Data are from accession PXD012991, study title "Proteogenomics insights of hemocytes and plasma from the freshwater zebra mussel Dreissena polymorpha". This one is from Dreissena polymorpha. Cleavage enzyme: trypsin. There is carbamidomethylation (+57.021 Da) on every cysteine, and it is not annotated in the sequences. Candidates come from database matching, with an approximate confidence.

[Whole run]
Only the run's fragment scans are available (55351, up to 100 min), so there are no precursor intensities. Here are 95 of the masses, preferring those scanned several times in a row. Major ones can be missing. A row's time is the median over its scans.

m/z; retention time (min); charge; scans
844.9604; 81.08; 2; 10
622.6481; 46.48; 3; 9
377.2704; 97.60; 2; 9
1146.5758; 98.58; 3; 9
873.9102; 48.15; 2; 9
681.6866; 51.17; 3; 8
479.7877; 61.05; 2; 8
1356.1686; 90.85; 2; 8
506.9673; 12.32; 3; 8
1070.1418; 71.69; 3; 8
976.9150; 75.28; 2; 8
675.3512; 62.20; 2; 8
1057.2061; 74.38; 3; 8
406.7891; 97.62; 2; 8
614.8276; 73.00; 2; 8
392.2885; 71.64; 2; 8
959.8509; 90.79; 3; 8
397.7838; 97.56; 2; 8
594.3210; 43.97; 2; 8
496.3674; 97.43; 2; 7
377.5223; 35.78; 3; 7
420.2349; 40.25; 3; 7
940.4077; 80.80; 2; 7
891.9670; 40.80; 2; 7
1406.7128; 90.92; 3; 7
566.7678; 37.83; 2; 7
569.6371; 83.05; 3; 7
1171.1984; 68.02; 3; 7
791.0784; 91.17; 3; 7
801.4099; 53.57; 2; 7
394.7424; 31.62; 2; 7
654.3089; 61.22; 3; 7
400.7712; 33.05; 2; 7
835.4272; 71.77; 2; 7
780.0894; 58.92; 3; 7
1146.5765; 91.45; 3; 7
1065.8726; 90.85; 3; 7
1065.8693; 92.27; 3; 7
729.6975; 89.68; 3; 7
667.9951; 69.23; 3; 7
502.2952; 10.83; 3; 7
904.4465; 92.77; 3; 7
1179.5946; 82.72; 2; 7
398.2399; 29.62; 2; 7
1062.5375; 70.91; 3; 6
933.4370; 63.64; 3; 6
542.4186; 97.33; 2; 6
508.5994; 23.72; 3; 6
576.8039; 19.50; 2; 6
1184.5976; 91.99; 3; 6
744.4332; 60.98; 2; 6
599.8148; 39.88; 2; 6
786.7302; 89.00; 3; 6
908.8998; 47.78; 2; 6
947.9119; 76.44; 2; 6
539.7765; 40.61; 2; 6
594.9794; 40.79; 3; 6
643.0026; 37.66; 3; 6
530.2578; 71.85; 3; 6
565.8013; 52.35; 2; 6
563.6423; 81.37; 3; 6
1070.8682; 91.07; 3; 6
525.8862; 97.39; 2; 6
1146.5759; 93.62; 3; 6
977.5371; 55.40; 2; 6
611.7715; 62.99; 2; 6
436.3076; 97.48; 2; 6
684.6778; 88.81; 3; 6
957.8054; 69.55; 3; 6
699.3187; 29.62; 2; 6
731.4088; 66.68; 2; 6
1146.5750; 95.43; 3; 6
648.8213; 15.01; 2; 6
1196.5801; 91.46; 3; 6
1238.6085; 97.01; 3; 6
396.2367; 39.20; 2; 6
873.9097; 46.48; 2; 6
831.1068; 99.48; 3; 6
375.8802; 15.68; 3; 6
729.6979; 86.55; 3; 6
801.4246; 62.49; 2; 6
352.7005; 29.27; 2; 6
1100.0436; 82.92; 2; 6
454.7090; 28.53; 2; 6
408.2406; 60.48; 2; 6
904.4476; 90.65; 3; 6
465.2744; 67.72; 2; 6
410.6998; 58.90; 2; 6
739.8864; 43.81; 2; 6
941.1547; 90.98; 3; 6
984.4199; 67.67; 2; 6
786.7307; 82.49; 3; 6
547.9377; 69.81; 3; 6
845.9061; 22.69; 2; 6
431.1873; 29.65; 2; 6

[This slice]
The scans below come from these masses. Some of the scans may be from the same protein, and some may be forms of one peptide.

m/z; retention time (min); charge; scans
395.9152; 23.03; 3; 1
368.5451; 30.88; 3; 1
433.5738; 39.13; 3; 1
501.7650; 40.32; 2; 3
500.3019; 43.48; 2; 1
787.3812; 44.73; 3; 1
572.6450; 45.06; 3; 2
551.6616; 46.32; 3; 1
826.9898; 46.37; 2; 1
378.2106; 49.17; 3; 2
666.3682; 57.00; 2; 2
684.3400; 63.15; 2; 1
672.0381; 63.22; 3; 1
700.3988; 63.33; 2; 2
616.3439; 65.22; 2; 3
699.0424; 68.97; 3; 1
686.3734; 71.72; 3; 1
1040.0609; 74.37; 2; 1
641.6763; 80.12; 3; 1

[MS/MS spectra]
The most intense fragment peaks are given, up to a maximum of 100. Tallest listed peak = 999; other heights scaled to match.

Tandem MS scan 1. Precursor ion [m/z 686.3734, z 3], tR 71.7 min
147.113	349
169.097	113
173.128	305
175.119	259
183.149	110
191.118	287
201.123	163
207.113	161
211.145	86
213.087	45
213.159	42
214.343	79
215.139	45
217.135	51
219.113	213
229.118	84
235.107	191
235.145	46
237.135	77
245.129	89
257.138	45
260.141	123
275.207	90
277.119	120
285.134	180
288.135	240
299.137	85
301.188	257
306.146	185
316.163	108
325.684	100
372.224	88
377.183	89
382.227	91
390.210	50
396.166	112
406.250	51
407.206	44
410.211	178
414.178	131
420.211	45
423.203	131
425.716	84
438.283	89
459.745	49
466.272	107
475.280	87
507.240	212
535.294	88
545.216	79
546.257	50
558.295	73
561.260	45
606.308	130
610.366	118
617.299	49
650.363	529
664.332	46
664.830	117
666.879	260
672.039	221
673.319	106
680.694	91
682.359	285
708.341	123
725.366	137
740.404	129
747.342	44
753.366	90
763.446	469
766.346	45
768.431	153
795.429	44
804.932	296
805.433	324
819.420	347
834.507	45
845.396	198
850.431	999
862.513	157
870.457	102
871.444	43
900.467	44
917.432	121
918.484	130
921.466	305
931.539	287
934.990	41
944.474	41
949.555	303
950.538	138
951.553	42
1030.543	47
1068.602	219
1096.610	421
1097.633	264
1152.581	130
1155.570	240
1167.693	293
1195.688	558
Putative peptide: unidentified

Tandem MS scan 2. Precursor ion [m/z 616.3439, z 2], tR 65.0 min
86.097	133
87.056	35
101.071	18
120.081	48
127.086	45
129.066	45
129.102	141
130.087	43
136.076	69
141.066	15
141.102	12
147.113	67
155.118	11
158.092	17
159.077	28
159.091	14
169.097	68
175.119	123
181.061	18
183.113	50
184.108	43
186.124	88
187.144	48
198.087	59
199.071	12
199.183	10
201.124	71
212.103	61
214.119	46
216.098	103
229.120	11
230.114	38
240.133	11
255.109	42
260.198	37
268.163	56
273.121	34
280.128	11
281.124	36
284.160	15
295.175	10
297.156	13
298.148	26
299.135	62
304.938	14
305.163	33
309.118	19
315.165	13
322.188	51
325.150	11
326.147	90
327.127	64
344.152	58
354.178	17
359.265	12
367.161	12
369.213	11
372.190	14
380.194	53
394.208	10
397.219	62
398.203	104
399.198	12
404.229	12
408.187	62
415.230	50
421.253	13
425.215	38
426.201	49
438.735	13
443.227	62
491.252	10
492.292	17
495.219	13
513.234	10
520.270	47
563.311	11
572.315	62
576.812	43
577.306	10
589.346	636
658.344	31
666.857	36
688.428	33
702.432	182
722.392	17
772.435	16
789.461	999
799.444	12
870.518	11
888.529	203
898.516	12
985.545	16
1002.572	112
Putative peptide: AGTNVSLPAVFR
Probability: 99%
Assigned peaks:
86.097  Imm-L/I
87.056  Imm-N
101.071  a2
120.081  Imm-F
129.066  b2
141.066  int GT-H2O
141.102  int PA-CO
158.092  y1-NH3
159.077  int GT
169.097  int PA
175.119  y1
183.113  int SL-H2O
186.124  int NV-CO
198.087  int TN-H2O
201.124  int SL
212.103  b3-H2O
214.119  int NV
216.098  int TN
230.114  b3
255.109  int GTN-H2O
268.163  int PAV
273.121  int GTN
297.156  int TNV-H2O
305.163  y2-NH3
315.165  int TNV
322.188  y2
326.147  b4-H2O
327.127  b4-NH3
369.213  int SLPA
372.190  int GTNV
404.229  y3-NH3
415.230  a5
421.253  y3
425.215  b5-H2O
426.201  b5-NH3
443.227  b5
492.292  y4
513.234  b6-NH3
572.315  y5-NH3
589.346  y5
702.432  y6
772.435  y7-NH3
789.461  y7
870.518  y8-H2O
888.529  y8
985.545  y9-NH3
1002.572  y9

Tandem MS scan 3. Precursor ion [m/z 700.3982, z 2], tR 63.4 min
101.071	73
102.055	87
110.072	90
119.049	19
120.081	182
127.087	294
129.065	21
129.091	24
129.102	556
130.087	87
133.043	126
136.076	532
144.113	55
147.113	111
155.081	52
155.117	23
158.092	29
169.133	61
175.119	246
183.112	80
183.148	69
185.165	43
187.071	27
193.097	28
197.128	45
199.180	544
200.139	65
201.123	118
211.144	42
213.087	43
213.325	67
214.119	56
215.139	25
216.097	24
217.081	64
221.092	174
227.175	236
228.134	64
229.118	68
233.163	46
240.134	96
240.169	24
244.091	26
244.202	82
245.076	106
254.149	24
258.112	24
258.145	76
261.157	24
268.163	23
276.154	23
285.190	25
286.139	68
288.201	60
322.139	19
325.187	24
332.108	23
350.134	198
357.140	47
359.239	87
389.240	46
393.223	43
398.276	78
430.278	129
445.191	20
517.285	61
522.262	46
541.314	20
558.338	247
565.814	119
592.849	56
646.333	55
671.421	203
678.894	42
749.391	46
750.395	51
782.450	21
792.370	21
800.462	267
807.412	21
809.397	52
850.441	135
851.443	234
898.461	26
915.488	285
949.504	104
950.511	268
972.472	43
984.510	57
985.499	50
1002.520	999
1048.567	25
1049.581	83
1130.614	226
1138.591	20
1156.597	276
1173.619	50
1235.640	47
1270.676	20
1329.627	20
Putative peptide: LLK(carb)SDEIQAALR
Probability: 90%
Assigned peaks:
101.071  Imm-Q
102.055  Imm-E
158.092  y1-NH3
175.119  y1
199.180  a2
227.175  b2
288.201  y2
332.108  int SDE
359.239  y3
398.276  b3
430.278  y4
445.191  int SDEI
541.314  y5-NH3
558.338  y5
671.421  y6
782.450  y7-H2O
800.462  y7
898.461  y8-NH3
915.488  y8
984.510  y9-H2O
985.499  y9-NH3
1002.520  y9
1156.597  y10-NH3
1173.619  y10

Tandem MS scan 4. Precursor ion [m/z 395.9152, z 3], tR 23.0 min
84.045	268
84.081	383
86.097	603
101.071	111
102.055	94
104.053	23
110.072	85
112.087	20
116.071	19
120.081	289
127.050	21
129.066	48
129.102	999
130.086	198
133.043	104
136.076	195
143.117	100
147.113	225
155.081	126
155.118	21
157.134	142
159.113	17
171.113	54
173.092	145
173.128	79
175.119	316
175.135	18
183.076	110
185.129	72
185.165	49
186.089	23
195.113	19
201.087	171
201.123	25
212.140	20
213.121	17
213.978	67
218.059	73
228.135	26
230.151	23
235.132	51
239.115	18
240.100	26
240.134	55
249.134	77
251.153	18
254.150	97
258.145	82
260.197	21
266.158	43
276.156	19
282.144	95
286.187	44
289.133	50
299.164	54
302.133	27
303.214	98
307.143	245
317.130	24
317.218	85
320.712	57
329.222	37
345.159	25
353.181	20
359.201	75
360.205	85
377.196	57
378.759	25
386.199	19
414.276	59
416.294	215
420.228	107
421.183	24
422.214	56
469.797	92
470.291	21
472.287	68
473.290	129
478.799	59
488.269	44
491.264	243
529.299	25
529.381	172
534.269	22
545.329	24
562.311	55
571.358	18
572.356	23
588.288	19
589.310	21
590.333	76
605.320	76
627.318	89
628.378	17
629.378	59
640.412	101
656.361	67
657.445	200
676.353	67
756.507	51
Putative peptide: TKEAVQLLKR
Probability: 98%
Assigned peaks:
84.045  Imm-E-H2O
84.081  Imm-K-NH3
86.097  Imm-L/I
101.071  Imm-Q
102.055  Imm-E
112.087  Imm-R-NH3
175.119  y1
212.140  b2-H2O
213.121  b2-NH3
230.151  b2
286.187  y2-NH3
303.214  y2
320.712  y5-NH3 2+
329.222  y5 2+
378.759  y6 2+
414.276  y7 2+
416.294  y3
469.797  y8-H2O 2+
470.291  y8-NH3 2+
478.799  y8 2+
529.299  b5
529.381  y4
640.412  y5-NH3
657.445  y5
756.507  y6

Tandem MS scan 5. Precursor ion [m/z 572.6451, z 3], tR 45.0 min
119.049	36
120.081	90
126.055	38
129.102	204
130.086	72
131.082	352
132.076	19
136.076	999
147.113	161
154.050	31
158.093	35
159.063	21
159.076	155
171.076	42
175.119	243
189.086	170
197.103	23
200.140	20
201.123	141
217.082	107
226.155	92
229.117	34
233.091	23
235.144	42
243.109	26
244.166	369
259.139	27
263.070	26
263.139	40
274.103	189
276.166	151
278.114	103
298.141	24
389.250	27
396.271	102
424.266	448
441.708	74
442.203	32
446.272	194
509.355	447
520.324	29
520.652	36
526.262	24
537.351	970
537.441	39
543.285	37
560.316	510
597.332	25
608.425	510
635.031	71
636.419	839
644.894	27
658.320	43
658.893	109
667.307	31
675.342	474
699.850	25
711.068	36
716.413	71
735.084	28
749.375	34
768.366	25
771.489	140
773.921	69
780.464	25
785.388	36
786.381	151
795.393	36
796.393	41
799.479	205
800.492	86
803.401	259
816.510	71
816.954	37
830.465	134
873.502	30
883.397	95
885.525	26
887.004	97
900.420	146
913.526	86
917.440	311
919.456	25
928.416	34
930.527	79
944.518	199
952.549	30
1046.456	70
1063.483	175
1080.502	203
Putative peptide: RGPLIVYNQDNGLTR
Probability: 99%
Assigned peaks:
136.076  Imm-Y
158.093  y1-NH3
175.119  y1
197.103  b2-NH3
235.144  int VY-CO
243.109  int NQ
259.139  y2-NH3
263.139  int VY
276.166  y2
278.114  int YN
389.250  y3
396.271  a4
424.266  b4
446.272  y4
509.355  a5
520.324  b5-NH3
537.351  b5
543.285  y5-NH3
560.316  y5
608.425  a6
636.419  b6
658.320  y6-NH3
675.342  y6
771.489  a7
785.388  y7-H2O
786.381  y7-NH3
799.479  b7
803.401  y7
885.525  a8
900.420  y8-NH3
913.526  b8
917.440  y8
1063.483  y9-NH3
1080.502  y9

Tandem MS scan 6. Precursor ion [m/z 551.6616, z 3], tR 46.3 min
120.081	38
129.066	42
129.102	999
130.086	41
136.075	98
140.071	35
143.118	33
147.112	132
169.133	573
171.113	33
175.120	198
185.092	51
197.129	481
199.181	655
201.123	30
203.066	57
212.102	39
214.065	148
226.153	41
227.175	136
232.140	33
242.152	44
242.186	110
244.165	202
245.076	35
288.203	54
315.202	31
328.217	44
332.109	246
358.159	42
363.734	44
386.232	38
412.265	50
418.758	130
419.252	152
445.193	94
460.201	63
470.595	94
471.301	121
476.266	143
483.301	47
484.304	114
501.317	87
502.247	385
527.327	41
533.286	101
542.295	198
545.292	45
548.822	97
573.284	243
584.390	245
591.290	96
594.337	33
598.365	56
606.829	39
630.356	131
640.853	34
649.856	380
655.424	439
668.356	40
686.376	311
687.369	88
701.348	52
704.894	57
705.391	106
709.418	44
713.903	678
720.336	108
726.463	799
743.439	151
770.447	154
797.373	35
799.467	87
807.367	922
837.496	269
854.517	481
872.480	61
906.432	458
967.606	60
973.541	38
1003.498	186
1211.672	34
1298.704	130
Putative peptide: LLKSDEIQAALRAPK
Probability: 99%
Assigned peaks:
129.102  y1-H2O
130.086  y1-NH3
147.112  y1
169.133  b3-H2O 2+
199.181  a2
203.066  int SD
226.153  y2-H2O
227.175  b2
242.152  int IQ
242.186  int LK
244.165  y2
245.076  int DE
315.202  y3
328.217  y6 2+
332.109  int SDE
358.159  int DEI
363.734  y7 2+
412.265  int AALR
419.252  y8-NH3 2+
445.193  int SDEI
460.201  int KSDE
471.301  y4
484.304  y9 2+
548.822  y10 2+
584.390  y5
640.853  y12-H2O 2+
649.856  y12 2+
655.424  y6
668.356  b6-H2O
686.376  b6
704.894  y13-H2O 2+
705.391  y13-NH3 2+
713.903  y13 2+
726.463  y7
770.447  y14 2+
837.496  y8-NH3
854.517  y8
967.606  y9
1211.672  y11
1298.704  y12

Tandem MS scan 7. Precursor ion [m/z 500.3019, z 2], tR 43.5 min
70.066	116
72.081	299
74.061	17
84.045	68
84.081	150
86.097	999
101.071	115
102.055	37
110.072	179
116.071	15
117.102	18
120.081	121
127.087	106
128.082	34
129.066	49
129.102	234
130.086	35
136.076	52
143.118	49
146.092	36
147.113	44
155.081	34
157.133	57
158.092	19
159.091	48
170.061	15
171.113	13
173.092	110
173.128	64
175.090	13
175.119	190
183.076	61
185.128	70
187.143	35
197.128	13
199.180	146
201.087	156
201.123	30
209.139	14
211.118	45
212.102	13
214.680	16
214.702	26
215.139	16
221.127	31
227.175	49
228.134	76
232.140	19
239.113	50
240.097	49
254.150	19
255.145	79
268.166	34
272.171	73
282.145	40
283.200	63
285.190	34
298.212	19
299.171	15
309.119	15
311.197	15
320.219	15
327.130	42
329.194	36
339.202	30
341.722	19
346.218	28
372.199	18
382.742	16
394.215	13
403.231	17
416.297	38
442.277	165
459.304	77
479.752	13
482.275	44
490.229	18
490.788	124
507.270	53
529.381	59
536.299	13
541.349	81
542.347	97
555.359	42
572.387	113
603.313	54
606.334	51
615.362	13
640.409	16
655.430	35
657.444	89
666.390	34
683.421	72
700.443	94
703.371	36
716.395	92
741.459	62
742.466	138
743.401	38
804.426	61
Putative peptide: EAVQLLK(carb)R
Probability: 90%
Assigned peaks:
72.081  Imm-V
84.045  Imm-E-H2O
86.097  Imm-L/I
101.071  Imm-Q
102.055  a1
158.092  y1-NH3
173.092  a2
175.119  y1
183.076  b2-H2O
201.087  b2
282.145  b3-H2O
299.171  int AVQ
329.194  y2-NH3
346.218  y2
442.277  y3-NH3
459.304  y3
555.359  y4-NH3
572.387  y4
683.421  y5-NH3
700.443  y5

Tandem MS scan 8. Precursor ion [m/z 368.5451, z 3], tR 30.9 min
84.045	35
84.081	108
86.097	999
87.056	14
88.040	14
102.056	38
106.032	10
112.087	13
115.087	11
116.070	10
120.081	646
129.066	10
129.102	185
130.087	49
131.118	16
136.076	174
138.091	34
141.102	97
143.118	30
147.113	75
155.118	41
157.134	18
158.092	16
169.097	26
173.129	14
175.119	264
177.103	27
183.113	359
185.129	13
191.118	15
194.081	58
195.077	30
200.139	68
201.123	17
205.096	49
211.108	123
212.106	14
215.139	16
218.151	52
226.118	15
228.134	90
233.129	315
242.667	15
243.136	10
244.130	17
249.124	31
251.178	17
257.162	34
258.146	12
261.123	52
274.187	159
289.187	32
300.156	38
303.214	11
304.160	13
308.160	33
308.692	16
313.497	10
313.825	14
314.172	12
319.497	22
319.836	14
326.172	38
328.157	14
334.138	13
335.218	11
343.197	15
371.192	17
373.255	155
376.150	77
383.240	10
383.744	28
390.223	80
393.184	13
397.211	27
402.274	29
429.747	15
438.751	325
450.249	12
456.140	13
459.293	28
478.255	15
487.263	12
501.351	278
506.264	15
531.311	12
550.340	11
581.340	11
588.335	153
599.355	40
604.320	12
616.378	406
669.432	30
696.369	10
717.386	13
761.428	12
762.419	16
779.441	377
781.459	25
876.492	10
Putative peptide: LNPYDKVVR
Probability: 99%
Assigned peaks:
84.081  Imm-K-NH3
86.097  Imm-L/I
87.056  Imm-N
88.040  Imm-D
112.087  Imm-R-NH3
136.076  Imm-Y
158.092  y1-NH3
175.119  y1
200.139  a2
211.108  b2-NH3
228.134  b2
233.129  int PY-CO
242.667  y4-NH3 2+
244.130  int DK
251.178  y4 2+
257.162  y2-NH3
261.123  int PY
274.187  y2
308.160  b3-NH3
308.692  y5 2+
343.197  int DKV
373.255  y3
376.150  int PYD
390.223  y6 2+
429.747  y7-H2O 2+
438.751  y7 2+
487.263  y8-NH3 2+
501.351  y4
506.264  int YDKV
599.355  y5-NH3
616.378  y5
761.428  y6-H2O
762.419  y6-NH3
779.441  y6
876.492  y7

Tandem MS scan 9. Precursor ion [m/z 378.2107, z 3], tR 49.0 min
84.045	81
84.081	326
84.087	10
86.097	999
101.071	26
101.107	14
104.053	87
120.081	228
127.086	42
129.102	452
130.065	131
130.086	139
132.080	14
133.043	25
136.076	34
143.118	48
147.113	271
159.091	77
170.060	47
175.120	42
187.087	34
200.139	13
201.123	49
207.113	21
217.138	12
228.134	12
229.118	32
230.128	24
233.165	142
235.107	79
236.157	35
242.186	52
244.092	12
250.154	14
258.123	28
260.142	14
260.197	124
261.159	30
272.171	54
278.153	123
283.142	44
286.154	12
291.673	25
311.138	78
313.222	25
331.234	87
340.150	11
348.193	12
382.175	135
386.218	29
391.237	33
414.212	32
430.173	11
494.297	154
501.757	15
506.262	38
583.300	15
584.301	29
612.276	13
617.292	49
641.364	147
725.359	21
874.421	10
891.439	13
Putative peptide: LKAWQDIMK
Probability: 99%
Assigned peaks:
84.045  Imm-Q-NH3
84.081  Imm-K-NH3
86.097  Imm-L/I
101.071  Imm-Q
101.107  Imm-K
104.053  Imm-M
129.102  y1-H2O
130.086  y1-NH3
147.113  y1
159.091  Imm-W
242.186  b2
250.154  b4 2+
260.142  y2-H2O
278.153  y2
313.222  b3
386.218  int KAW
391.237  y3
430.173  int WQD
501.757  y8-NH3 2+
506.262  y4
617.292  y5-NH3
725.359  b6-NH3
891.439  y7

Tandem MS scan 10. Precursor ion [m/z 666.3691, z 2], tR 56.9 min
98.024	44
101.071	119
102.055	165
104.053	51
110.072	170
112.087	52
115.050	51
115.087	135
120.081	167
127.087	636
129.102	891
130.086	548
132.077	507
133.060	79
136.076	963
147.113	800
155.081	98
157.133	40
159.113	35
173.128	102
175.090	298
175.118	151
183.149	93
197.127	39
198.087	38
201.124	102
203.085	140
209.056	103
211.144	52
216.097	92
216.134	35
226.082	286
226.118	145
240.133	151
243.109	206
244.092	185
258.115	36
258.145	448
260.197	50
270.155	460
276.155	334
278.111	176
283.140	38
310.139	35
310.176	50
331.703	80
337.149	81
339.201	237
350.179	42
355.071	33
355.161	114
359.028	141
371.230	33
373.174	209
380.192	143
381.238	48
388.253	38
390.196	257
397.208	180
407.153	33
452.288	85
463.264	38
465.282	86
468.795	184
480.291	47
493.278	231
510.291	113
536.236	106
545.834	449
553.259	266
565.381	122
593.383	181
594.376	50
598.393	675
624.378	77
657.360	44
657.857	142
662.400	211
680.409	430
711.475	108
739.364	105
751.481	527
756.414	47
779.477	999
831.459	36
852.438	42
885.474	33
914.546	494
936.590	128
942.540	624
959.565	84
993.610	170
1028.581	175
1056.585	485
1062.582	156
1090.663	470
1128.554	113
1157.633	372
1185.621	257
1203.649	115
Putative peptide: (ac)-ARPLLSVYNEK
Probability: 99%
Assigned peaks:
102.055  Imm-E
112.087  Imm-R-NH3
129.102  y1-H2O
130.086  y1-NH3
136.076  Imm-Y
147.113  y1
173.128  int LS-CO
183.149  int PL-CO
201.124  int LS
211.144  int PL
216.097  int NE-CO
226.082  int NE-H2O
244.092  int NE
258.145  y2-H2O
270.155  b2
276.155  y2
278.111  int YN
331.703  b6-H2O 2+
350.179  b3-NH3
373.174  y3-NH3
381.238  b7-H2O 2+
390.196  y3
407.153  int YNE
463.264  b4-NH3
480.291  b4
536.236  y4-NH3
553.259  y4
565.381  a5
593.383  b5
657.360  prec-H2O 2+
657.857  prec-NH3 2+
662.400  b6-H2O
680.409  b6
739.364  y6
751.481  a7
779.477  b7
852.438  y7
914.546  a8
942.540  b8
1028.581  a9
1056.585  b9
1062.582  y9
1157.633  a10
1185.621  b10

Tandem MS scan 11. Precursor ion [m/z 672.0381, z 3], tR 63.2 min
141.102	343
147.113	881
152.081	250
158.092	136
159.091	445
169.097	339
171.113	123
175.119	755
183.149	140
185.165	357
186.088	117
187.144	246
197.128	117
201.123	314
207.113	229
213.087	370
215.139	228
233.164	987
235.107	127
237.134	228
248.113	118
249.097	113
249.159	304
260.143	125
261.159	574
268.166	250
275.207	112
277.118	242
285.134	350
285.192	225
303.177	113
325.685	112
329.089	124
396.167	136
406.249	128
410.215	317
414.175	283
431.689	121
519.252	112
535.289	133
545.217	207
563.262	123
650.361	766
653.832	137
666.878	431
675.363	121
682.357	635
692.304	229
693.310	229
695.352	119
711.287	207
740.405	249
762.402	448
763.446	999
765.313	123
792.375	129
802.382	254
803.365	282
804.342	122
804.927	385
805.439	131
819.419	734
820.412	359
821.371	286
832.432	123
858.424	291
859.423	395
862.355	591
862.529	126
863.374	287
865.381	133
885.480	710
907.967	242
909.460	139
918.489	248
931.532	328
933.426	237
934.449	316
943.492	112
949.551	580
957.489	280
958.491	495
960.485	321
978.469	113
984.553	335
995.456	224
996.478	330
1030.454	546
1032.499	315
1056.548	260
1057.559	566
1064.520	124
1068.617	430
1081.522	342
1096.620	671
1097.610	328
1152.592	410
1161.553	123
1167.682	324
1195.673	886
Putative peptide: APIRPDIVSFVHFEMKK
Probability: 99%
Assigned peaks:
141.102  a2
147.113  y1
169.097  b2
268.166  b5 2+
275.207  y2
325.685  b6 2+
396.167  int HFE-H2O
406.249  y3
410.215  y6 2+
414.175  int HFE
535.289  y4
545.217  int HFEM
650.361  b6
666.878  b12 2+
682.357  y5
740.405  b13 2+
763.446  b7
802.382  y6-NH3
804.927  b14 2+
819.419  y6
862.529  b8
918.489  y7
931.532  b9-H2O
949.551  b9
1068.617  a10
1096.620  b10
1152.592  y9
1167.682  a11
1195.673  b11

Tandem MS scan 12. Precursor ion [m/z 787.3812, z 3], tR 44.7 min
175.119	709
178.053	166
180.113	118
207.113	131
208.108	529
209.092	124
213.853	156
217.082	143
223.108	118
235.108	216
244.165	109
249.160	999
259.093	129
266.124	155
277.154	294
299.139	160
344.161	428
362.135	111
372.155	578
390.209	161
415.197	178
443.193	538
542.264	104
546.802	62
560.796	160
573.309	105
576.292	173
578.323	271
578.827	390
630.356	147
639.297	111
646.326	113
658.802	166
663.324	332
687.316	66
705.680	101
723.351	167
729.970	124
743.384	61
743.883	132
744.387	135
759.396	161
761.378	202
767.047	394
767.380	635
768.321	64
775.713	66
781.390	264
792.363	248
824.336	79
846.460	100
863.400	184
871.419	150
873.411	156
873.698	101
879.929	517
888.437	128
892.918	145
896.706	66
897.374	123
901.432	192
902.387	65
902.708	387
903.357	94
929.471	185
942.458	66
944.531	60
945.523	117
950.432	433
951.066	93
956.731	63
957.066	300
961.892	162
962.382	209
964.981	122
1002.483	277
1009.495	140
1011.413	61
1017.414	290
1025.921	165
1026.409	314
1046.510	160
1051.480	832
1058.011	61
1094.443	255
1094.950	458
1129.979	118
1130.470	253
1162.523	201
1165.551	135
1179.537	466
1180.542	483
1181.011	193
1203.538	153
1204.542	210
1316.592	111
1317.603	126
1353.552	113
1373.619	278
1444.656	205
Putative peptide: unknown

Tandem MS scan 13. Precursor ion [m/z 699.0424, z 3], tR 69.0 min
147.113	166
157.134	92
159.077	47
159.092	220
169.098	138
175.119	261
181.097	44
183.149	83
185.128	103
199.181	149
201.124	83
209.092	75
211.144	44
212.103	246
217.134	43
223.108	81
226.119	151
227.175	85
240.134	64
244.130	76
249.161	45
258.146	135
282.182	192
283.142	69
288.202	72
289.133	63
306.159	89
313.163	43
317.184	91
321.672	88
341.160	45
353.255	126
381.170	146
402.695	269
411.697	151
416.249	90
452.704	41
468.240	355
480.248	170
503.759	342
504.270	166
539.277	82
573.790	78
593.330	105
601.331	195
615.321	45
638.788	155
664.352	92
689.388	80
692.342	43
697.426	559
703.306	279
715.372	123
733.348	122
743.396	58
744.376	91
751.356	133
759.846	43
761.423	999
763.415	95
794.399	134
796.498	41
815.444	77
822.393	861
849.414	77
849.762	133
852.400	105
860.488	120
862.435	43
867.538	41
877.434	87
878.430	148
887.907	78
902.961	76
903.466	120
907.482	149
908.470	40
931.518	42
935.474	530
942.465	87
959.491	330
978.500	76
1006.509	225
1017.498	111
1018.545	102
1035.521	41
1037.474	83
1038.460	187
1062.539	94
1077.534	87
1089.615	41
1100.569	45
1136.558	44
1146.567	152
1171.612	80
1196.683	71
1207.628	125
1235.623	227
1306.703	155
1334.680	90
Putative peptide: RYALCSALAASAVPALVM(ox)SK
Probability: 99%
Assigned peaks:
147.113  y1
240.134  int SAV-H2O
258.146  int SAV
282.182  int PAL
402.695  b7-H2O 2+
411.697  b7 2+
416.249  y4-CH4SO
468.240  b8 2+
480.248  y4
503.759  b9 2+
539.277  b10 2+
573.790  b11-H2O 2+
593.330  y5
697.426  y7-CH4SO
733.348  b6-H2O
751.356  b6
761.423  y7
794.399  a7
822.393  b7
860.488  y8
907.482  a8
931.518  y9
935.474  b8
1006.509  b9
1018.545  y10
1077.534  b10
1146.567  b11-H2O
1207.628  a12
1235.623  b12
1334.680  b13

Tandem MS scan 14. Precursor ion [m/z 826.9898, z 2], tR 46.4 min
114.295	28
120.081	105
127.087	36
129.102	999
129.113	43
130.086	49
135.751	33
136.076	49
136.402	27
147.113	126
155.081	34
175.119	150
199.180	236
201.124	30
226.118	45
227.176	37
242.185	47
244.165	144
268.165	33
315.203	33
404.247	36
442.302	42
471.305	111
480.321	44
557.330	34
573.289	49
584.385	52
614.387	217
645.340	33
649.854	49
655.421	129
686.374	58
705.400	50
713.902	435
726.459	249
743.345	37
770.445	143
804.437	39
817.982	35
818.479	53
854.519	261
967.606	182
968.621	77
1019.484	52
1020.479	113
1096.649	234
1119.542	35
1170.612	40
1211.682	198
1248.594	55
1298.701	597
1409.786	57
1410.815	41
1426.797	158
The same neutral mass as scan 6, at another charge and at about the same time. Recurring here: that scan's y7, y8, y9, y11, y12, y12 2+, y13 2+ and y14 2+.
Putative peptide: LLKSDEIQAALRAPK
Probability: 99%
Assigned peaks:
129.102  y1-H2O
129.113  Imm-R
130.086  y1-NH3
147.113  y1
199.180  a2
227.176  b2
242.185  int LK
244.165  y2
315.203  y3
442.302  b4
471.305  y4
557.330  b5
584.385  y5
649.854  y12 2+
655.421  y6
686.374  b6
705.400  b13 2+
713.902  y13 2+
726.459  y7
770.445  y14 2+
817.982  prec-H2O 2+
818.479  prec-NH3 2+
854.519  y8
967.606  y9
1096.649  y10
1211.682  y11
1298.701  y12
1409.786  b13
1426.797  y13

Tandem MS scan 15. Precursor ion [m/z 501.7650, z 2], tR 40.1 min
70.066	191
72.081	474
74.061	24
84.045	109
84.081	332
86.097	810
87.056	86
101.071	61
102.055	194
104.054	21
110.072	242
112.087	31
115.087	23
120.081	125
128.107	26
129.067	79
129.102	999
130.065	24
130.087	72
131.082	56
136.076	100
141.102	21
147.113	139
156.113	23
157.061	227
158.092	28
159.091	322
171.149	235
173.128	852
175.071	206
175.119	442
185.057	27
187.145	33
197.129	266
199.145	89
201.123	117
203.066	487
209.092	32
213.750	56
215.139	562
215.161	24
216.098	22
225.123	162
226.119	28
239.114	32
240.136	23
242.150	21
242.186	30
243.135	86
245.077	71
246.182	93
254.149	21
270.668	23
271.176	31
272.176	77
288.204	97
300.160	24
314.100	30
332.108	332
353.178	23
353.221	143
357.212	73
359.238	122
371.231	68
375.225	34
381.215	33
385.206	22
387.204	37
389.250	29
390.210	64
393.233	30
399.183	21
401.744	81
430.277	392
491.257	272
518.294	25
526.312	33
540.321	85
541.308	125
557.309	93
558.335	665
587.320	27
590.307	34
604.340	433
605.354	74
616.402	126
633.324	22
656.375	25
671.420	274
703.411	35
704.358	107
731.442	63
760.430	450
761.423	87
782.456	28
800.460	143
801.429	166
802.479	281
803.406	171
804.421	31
Against scan 3, the neutral mass is about 397.27 Da lighter. Recurring here: scan 3's y1, y2, y3, y4, y5, y6 and y7.
Putative peptide: SDEIQAALR
Probability: 99%
Assigned peaks:
84.045  Imm-E-H2O
86.097  Imm-L/I
101.071  Imm-Q
102.055  Imm-E
112.087  Imm-R-NH3
158.092  y1-NH3
175.071  a2
175.119  y1
185.057  b2-H2O
203.066  b2
271.176  y2-NH3
288.204  y2
314.100  b3-H2O
332.108  b3
359.238  y3
430.277  y4
541.308  y5-NH3
558.335  y5
671.420  y6
782.456  y7-H2O
800.460  y7

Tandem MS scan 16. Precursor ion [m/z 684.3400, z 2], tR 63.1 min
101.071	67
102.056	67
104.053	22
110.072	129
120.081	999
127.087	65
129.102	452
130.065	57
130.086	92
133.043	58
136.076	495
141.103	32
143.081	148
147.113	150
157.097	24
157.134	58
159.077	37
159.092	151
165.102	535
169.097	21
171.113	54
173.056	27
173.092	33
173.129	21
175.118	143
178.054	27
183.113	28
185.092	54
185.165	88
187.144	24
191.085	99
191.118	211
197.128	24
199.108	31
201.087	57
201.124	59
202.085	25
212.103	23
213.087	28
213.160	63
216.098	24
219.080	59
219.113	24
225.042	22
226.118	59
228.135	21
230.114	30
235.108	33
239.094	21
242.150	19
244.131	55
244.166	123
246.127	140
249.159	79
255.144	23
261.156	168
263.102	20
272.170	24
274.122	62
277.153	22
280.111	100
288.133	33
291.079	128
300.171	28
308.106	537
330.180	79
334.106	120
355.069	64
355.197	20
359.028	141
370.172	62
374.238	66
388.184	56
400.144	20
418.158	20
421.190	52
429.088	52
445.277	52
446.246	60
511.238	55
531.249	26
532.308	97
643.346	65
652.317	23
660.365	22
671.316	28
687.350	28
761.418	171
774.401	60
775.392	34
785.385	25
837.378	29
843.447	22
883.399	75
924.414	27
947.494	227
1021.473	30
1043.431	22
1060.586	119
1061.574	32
Putative peptide: FCIWTQSAINK
Probability: 99%
Assigned peaks:
101.071  Imm-Q
120.081  Imm-F
129.102  y1-H2O
130.086  y1-NH3
133.043  Imm-C(cam)
147.113  y1
159.092  Imm-W
244.131  y2-NH3
261.156  y2
280.111  a2
308.106  b2
374.238  y3
388.184  int TQSA
421.190  b3
445.277  y4
532.308  y5
643.346  y6-NH3
660.365  y6
761.418  y7
947.494  y8
1060.586  y9

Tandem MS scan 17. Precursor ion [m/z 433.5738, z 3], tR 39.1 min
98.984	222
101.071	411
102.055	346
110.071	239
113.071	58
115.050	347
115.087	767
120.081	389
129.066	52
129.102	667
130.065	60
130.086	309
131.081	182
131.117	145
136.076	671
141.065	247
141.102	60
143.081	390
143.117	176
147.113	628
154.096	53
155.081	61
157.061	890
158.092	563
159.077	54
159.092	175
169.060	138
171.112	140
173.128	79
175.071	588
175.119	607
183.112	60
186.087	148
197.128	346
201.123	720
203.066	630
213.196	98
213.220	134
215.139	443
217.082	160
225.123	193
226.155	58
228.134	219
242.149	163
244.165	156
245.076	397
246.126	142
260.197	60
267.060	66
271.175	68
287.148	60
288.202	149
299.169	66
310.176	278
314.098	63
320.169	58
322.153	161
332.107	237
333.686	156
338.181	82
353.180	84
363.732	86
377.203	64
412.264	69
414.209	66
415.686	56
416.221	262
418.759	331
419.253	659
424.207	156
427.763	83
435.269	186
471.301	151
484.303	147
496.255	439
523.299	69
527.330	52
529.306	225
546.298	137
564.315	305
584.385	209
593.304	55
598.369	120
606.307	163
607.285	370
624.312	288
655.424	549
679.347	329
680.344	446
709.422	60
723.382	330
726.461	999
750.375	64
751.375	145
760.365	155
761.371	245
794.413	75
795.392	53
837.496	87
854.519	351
Relative to scan 15, this peptide measures about 296.18 Da heavier. The peaks in common include that scan's b2 and b3. Moved by the same mass: scan 15's y1 to 471.301 (y4 here), y2 to 584.385 (y5 here), y3 to 655.424 (y6 here), y4 to 726.461 (y7 here), y5 to 854.519 (y8 here).
Putative peptide: SDEIQAALRAPK
Probability: 99%
Assigned peaks:
101.071  Imm-Q
102.055  Imm-E
129.102  y1-H2O
130.086  y1-NH3
147.113  y1
175.071  a2
203.066  b2
226.155  y2-H2O
244.165  y2
314.098  b3-H2O
332.107  b3
363.732  y7 2+
412.264  int AALR
419.253  y8-NH3 2+
427.763  y8 2+
471.301  y4
484.303  y9 2+
584.385  y5
655.424  y6
726.461  y7
837.496  y8-NH3
854.519  y8

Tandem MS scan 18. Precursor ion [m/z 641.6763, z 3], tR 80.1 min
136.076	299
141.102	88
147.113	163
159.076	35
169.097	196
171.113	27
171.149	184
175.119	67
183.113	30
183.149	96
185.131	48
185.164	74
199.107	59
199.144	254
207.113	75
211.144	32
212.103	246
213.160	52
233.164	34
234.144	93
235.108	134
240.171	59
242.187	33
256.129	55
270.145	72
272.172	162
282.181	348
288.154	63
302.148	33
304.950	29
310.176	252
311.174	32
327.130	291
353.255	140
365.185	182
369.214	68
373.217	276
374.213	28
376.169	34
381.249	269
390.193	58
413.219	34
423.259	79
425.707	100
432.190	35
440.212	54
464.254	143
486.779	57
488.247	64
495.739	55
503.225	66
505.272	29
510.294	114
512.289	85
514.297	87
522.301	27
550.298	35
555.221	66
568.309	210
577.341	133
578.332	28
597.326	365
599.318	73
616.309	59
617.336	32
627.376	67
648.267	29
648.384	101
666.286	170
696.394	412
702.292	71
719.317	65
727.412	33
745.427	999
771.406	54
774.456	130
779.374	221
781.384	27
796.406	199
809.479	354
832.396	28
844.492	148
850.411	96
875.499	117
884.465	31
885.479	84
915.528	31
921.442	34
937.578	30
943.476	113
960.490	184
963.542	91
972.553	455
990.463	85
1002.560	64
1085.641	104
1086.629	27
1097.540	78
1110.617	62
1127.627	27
Putative peptide: YALCSALAASAVPALVMSK
Probability: 99%
Assigned peaks:
136.076  Imm-Y
147.113  y1
207.113  a2
234.144  y2
235.108  b2
282.181  int PAL
365.185  y3
373.217  y7 2+
381.249  int VPAL
432.190  int ALCS
464.254  y4
512.289  int PALVM
577.341  y5
599.318  int PALVMS
648.384  y6
666.286  b6
727.412  y7-H2O
745.427  y7
779.374  b7
832.396  b8-H2O
844.492  y8
850.411  b8
915.528  y9
921.442  b9
990.463  b10-H2O
1002.560  y10
1127.627  y12-NH3

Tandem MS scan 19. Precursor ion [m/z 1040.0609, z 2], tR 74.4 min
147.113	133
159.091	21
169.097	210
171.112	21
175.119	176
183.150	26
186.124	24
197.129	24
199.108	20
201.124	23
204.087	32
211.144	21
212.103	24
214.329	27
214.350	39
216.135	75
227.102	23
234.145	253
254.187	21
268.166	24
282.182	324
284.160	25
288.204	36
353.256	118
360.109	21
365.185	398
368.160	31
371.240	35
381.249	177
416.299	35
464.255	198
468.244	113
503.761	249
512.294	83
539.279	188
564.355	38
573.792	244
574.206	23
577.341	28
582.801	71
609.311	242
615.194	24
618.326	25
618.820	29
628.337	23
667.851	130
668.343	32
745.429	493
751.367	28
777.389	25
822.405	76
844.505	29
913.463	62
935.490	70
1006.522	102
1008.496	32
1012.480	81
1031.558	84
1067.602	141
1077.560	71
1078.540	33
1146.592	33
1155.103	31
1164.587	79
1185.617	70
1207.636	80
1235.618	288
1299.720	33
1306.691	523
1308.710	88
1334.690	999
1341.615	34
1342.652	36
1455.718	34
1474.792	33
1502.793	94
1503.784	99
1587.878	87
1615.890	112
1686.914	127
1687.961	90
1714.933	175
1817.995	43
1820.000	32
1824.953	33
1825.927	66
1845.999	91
Against scan 13, this peptide measures about 16.00 Da lighter. The peaks in common include scan 13's b6, b7, b8, b9, b10 2+, b12, b13 and y1. Shifted by that mass: scan 13's y4 to 464.255, y5 to 577.341, y7 to 745.429, y8 to 844.505.
Putative peptide: RYALCSALAASAVPALVMSK
Probability: 99%
Assigned peaks:
147.113  y1
169.097  int PA
171.112  int AV
197.129  int VP
216.135  y2-H2O
234.145  y2
268.166  int AVP
282.182  int PAL
365.185  y3
381.249  int VPAL
464.255  y4
512.294  int PALVM
539.279  b10 2+
573.792  b11-H2O 2+
577.341  y5
582.801  b11 2+
609.311  b12-H2O 2+
618.326  b12 2+
667.851  b13 2+
745.429  y7
751.367  b6
822.405  b7
844.505  y8
935.490  b8
1006.522  b9
1031.558  prec-NH3 2+
1077.560  b10
1146.592  b11-H2O
1164.587  b11
1207.636  a12
1235.618  b12
1334.690  b13
1474.792  a15
1502.793  b15
1587.878  a16
1615.890  b16
1714.933  b17
1817.995  a18
1845.999  b18

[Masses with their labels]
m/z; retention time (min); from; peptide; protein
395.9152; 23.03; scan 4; TKEAVQLLKR; Large ribosomal subunit protein uL4 C-terminal domain-containing protein (A0A9D4QJX5)
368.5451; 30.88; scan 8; LNPYDKVVR; Large ribosomal subunit protein uL4 C-terminal domain-containing protein (A0A9D4QJX5)
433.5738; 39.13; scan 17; SDEIQAALRAPK; Large ribosomal subunit protein uL4 C-terminal domain-containing protein (A0A9D4QJX5)
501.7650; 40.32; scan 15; SDEIQAALR; Large ribosomal subunit protein uL4 C-terminal domain-containing protein (A0A9D4QJX5)
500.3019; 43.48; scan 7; EAVQLLK(carb)R; Large ribosomal subunit protein uL4 C-terminal domain-containing protein (A0A9D4QJX5)
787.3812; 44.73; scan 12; unlabelled; -
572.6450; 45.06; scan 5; RGPLIVYNQDNGLTR; Large ribosomal subunit protein uL4 C-terminal domain-containing protein (A0A9D4QJX5)
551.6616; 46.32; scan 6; LLKSDEIQAALRAPK; Large ribosomal subunit protein uL4 C-terminal domain-containing protein (A0A9D4QJX5)
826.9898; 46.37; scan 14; LLKSDEIQAALRAPK; Large ribosomal subunit protein uL4 C-terminal domain-containing protein (A0A9D4QJX5)
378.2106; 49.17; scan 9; LKAWQDIMK; Large ribosomal subunit protein uL4 C-terminal domain-containing protein (A0A9D4QJX5)
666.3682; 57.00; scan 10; (ac)-ARPLLSVYNEK; Large ribosomal subunit protein uL4 C-terminal domain-containing protein (A0A9D4QJX5)
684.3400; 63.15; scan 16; FCIWTQSAINK; Large ribosomal subunit protein uL4 C-terminal domain-containing protein (A0A9D4QJX5)
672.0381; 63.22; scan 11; APIRPDIVSFVHFEMKK; Large ribosomal subunit protein uL4 C-terminal domain-containing protein (A0A9D4QJX5)
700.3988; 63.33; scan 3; LLK(carb)SDEIQAALR; Large ribosomal subunit protein uL4 C-terminal domain-containing protein (A0A9D4QJX5)
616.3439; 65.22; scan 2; AGTNVSLPAVFR; Large ribosomal subunit protein uL4 C-terminal domain-containing protein (A0A9D4QJX5)
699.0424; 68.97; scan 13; RYALCSALAASAVPALVM(ox)SK; Large ribosomal subunit protein uL4 C-terminal domain-containing protein (A0A9D4QJX5)
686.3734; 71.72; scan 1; unlabelled; -
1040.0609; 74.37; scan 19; RYALCSALAASAVPALVMSK; Large ribosomal subunit protein uL4 C-terminal domain-containing protein (A0A9D4QJX5)
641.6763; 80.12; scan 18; YALCSALAASAVPALVMSK; Large ribosomal subunit protein uL4 C-terminal domain-containing protein (A0A9D4QJX5)

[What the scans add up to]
- Scans 2, 3, 4, 5, 6, 7, 8, 9, 10, 11, 13, 14, 15, 16, 17, 18 and 19: 15 peptides of Large ribosomal subunit protein uL4 C-terminal domain-containing protein (DPMN_106586, A0A9D4QJX5). These scans cover residues 2-12, 16-44, 119-138, 162-180, 203-217, 247-257, 290-304 and 326-334 of its 382 residues.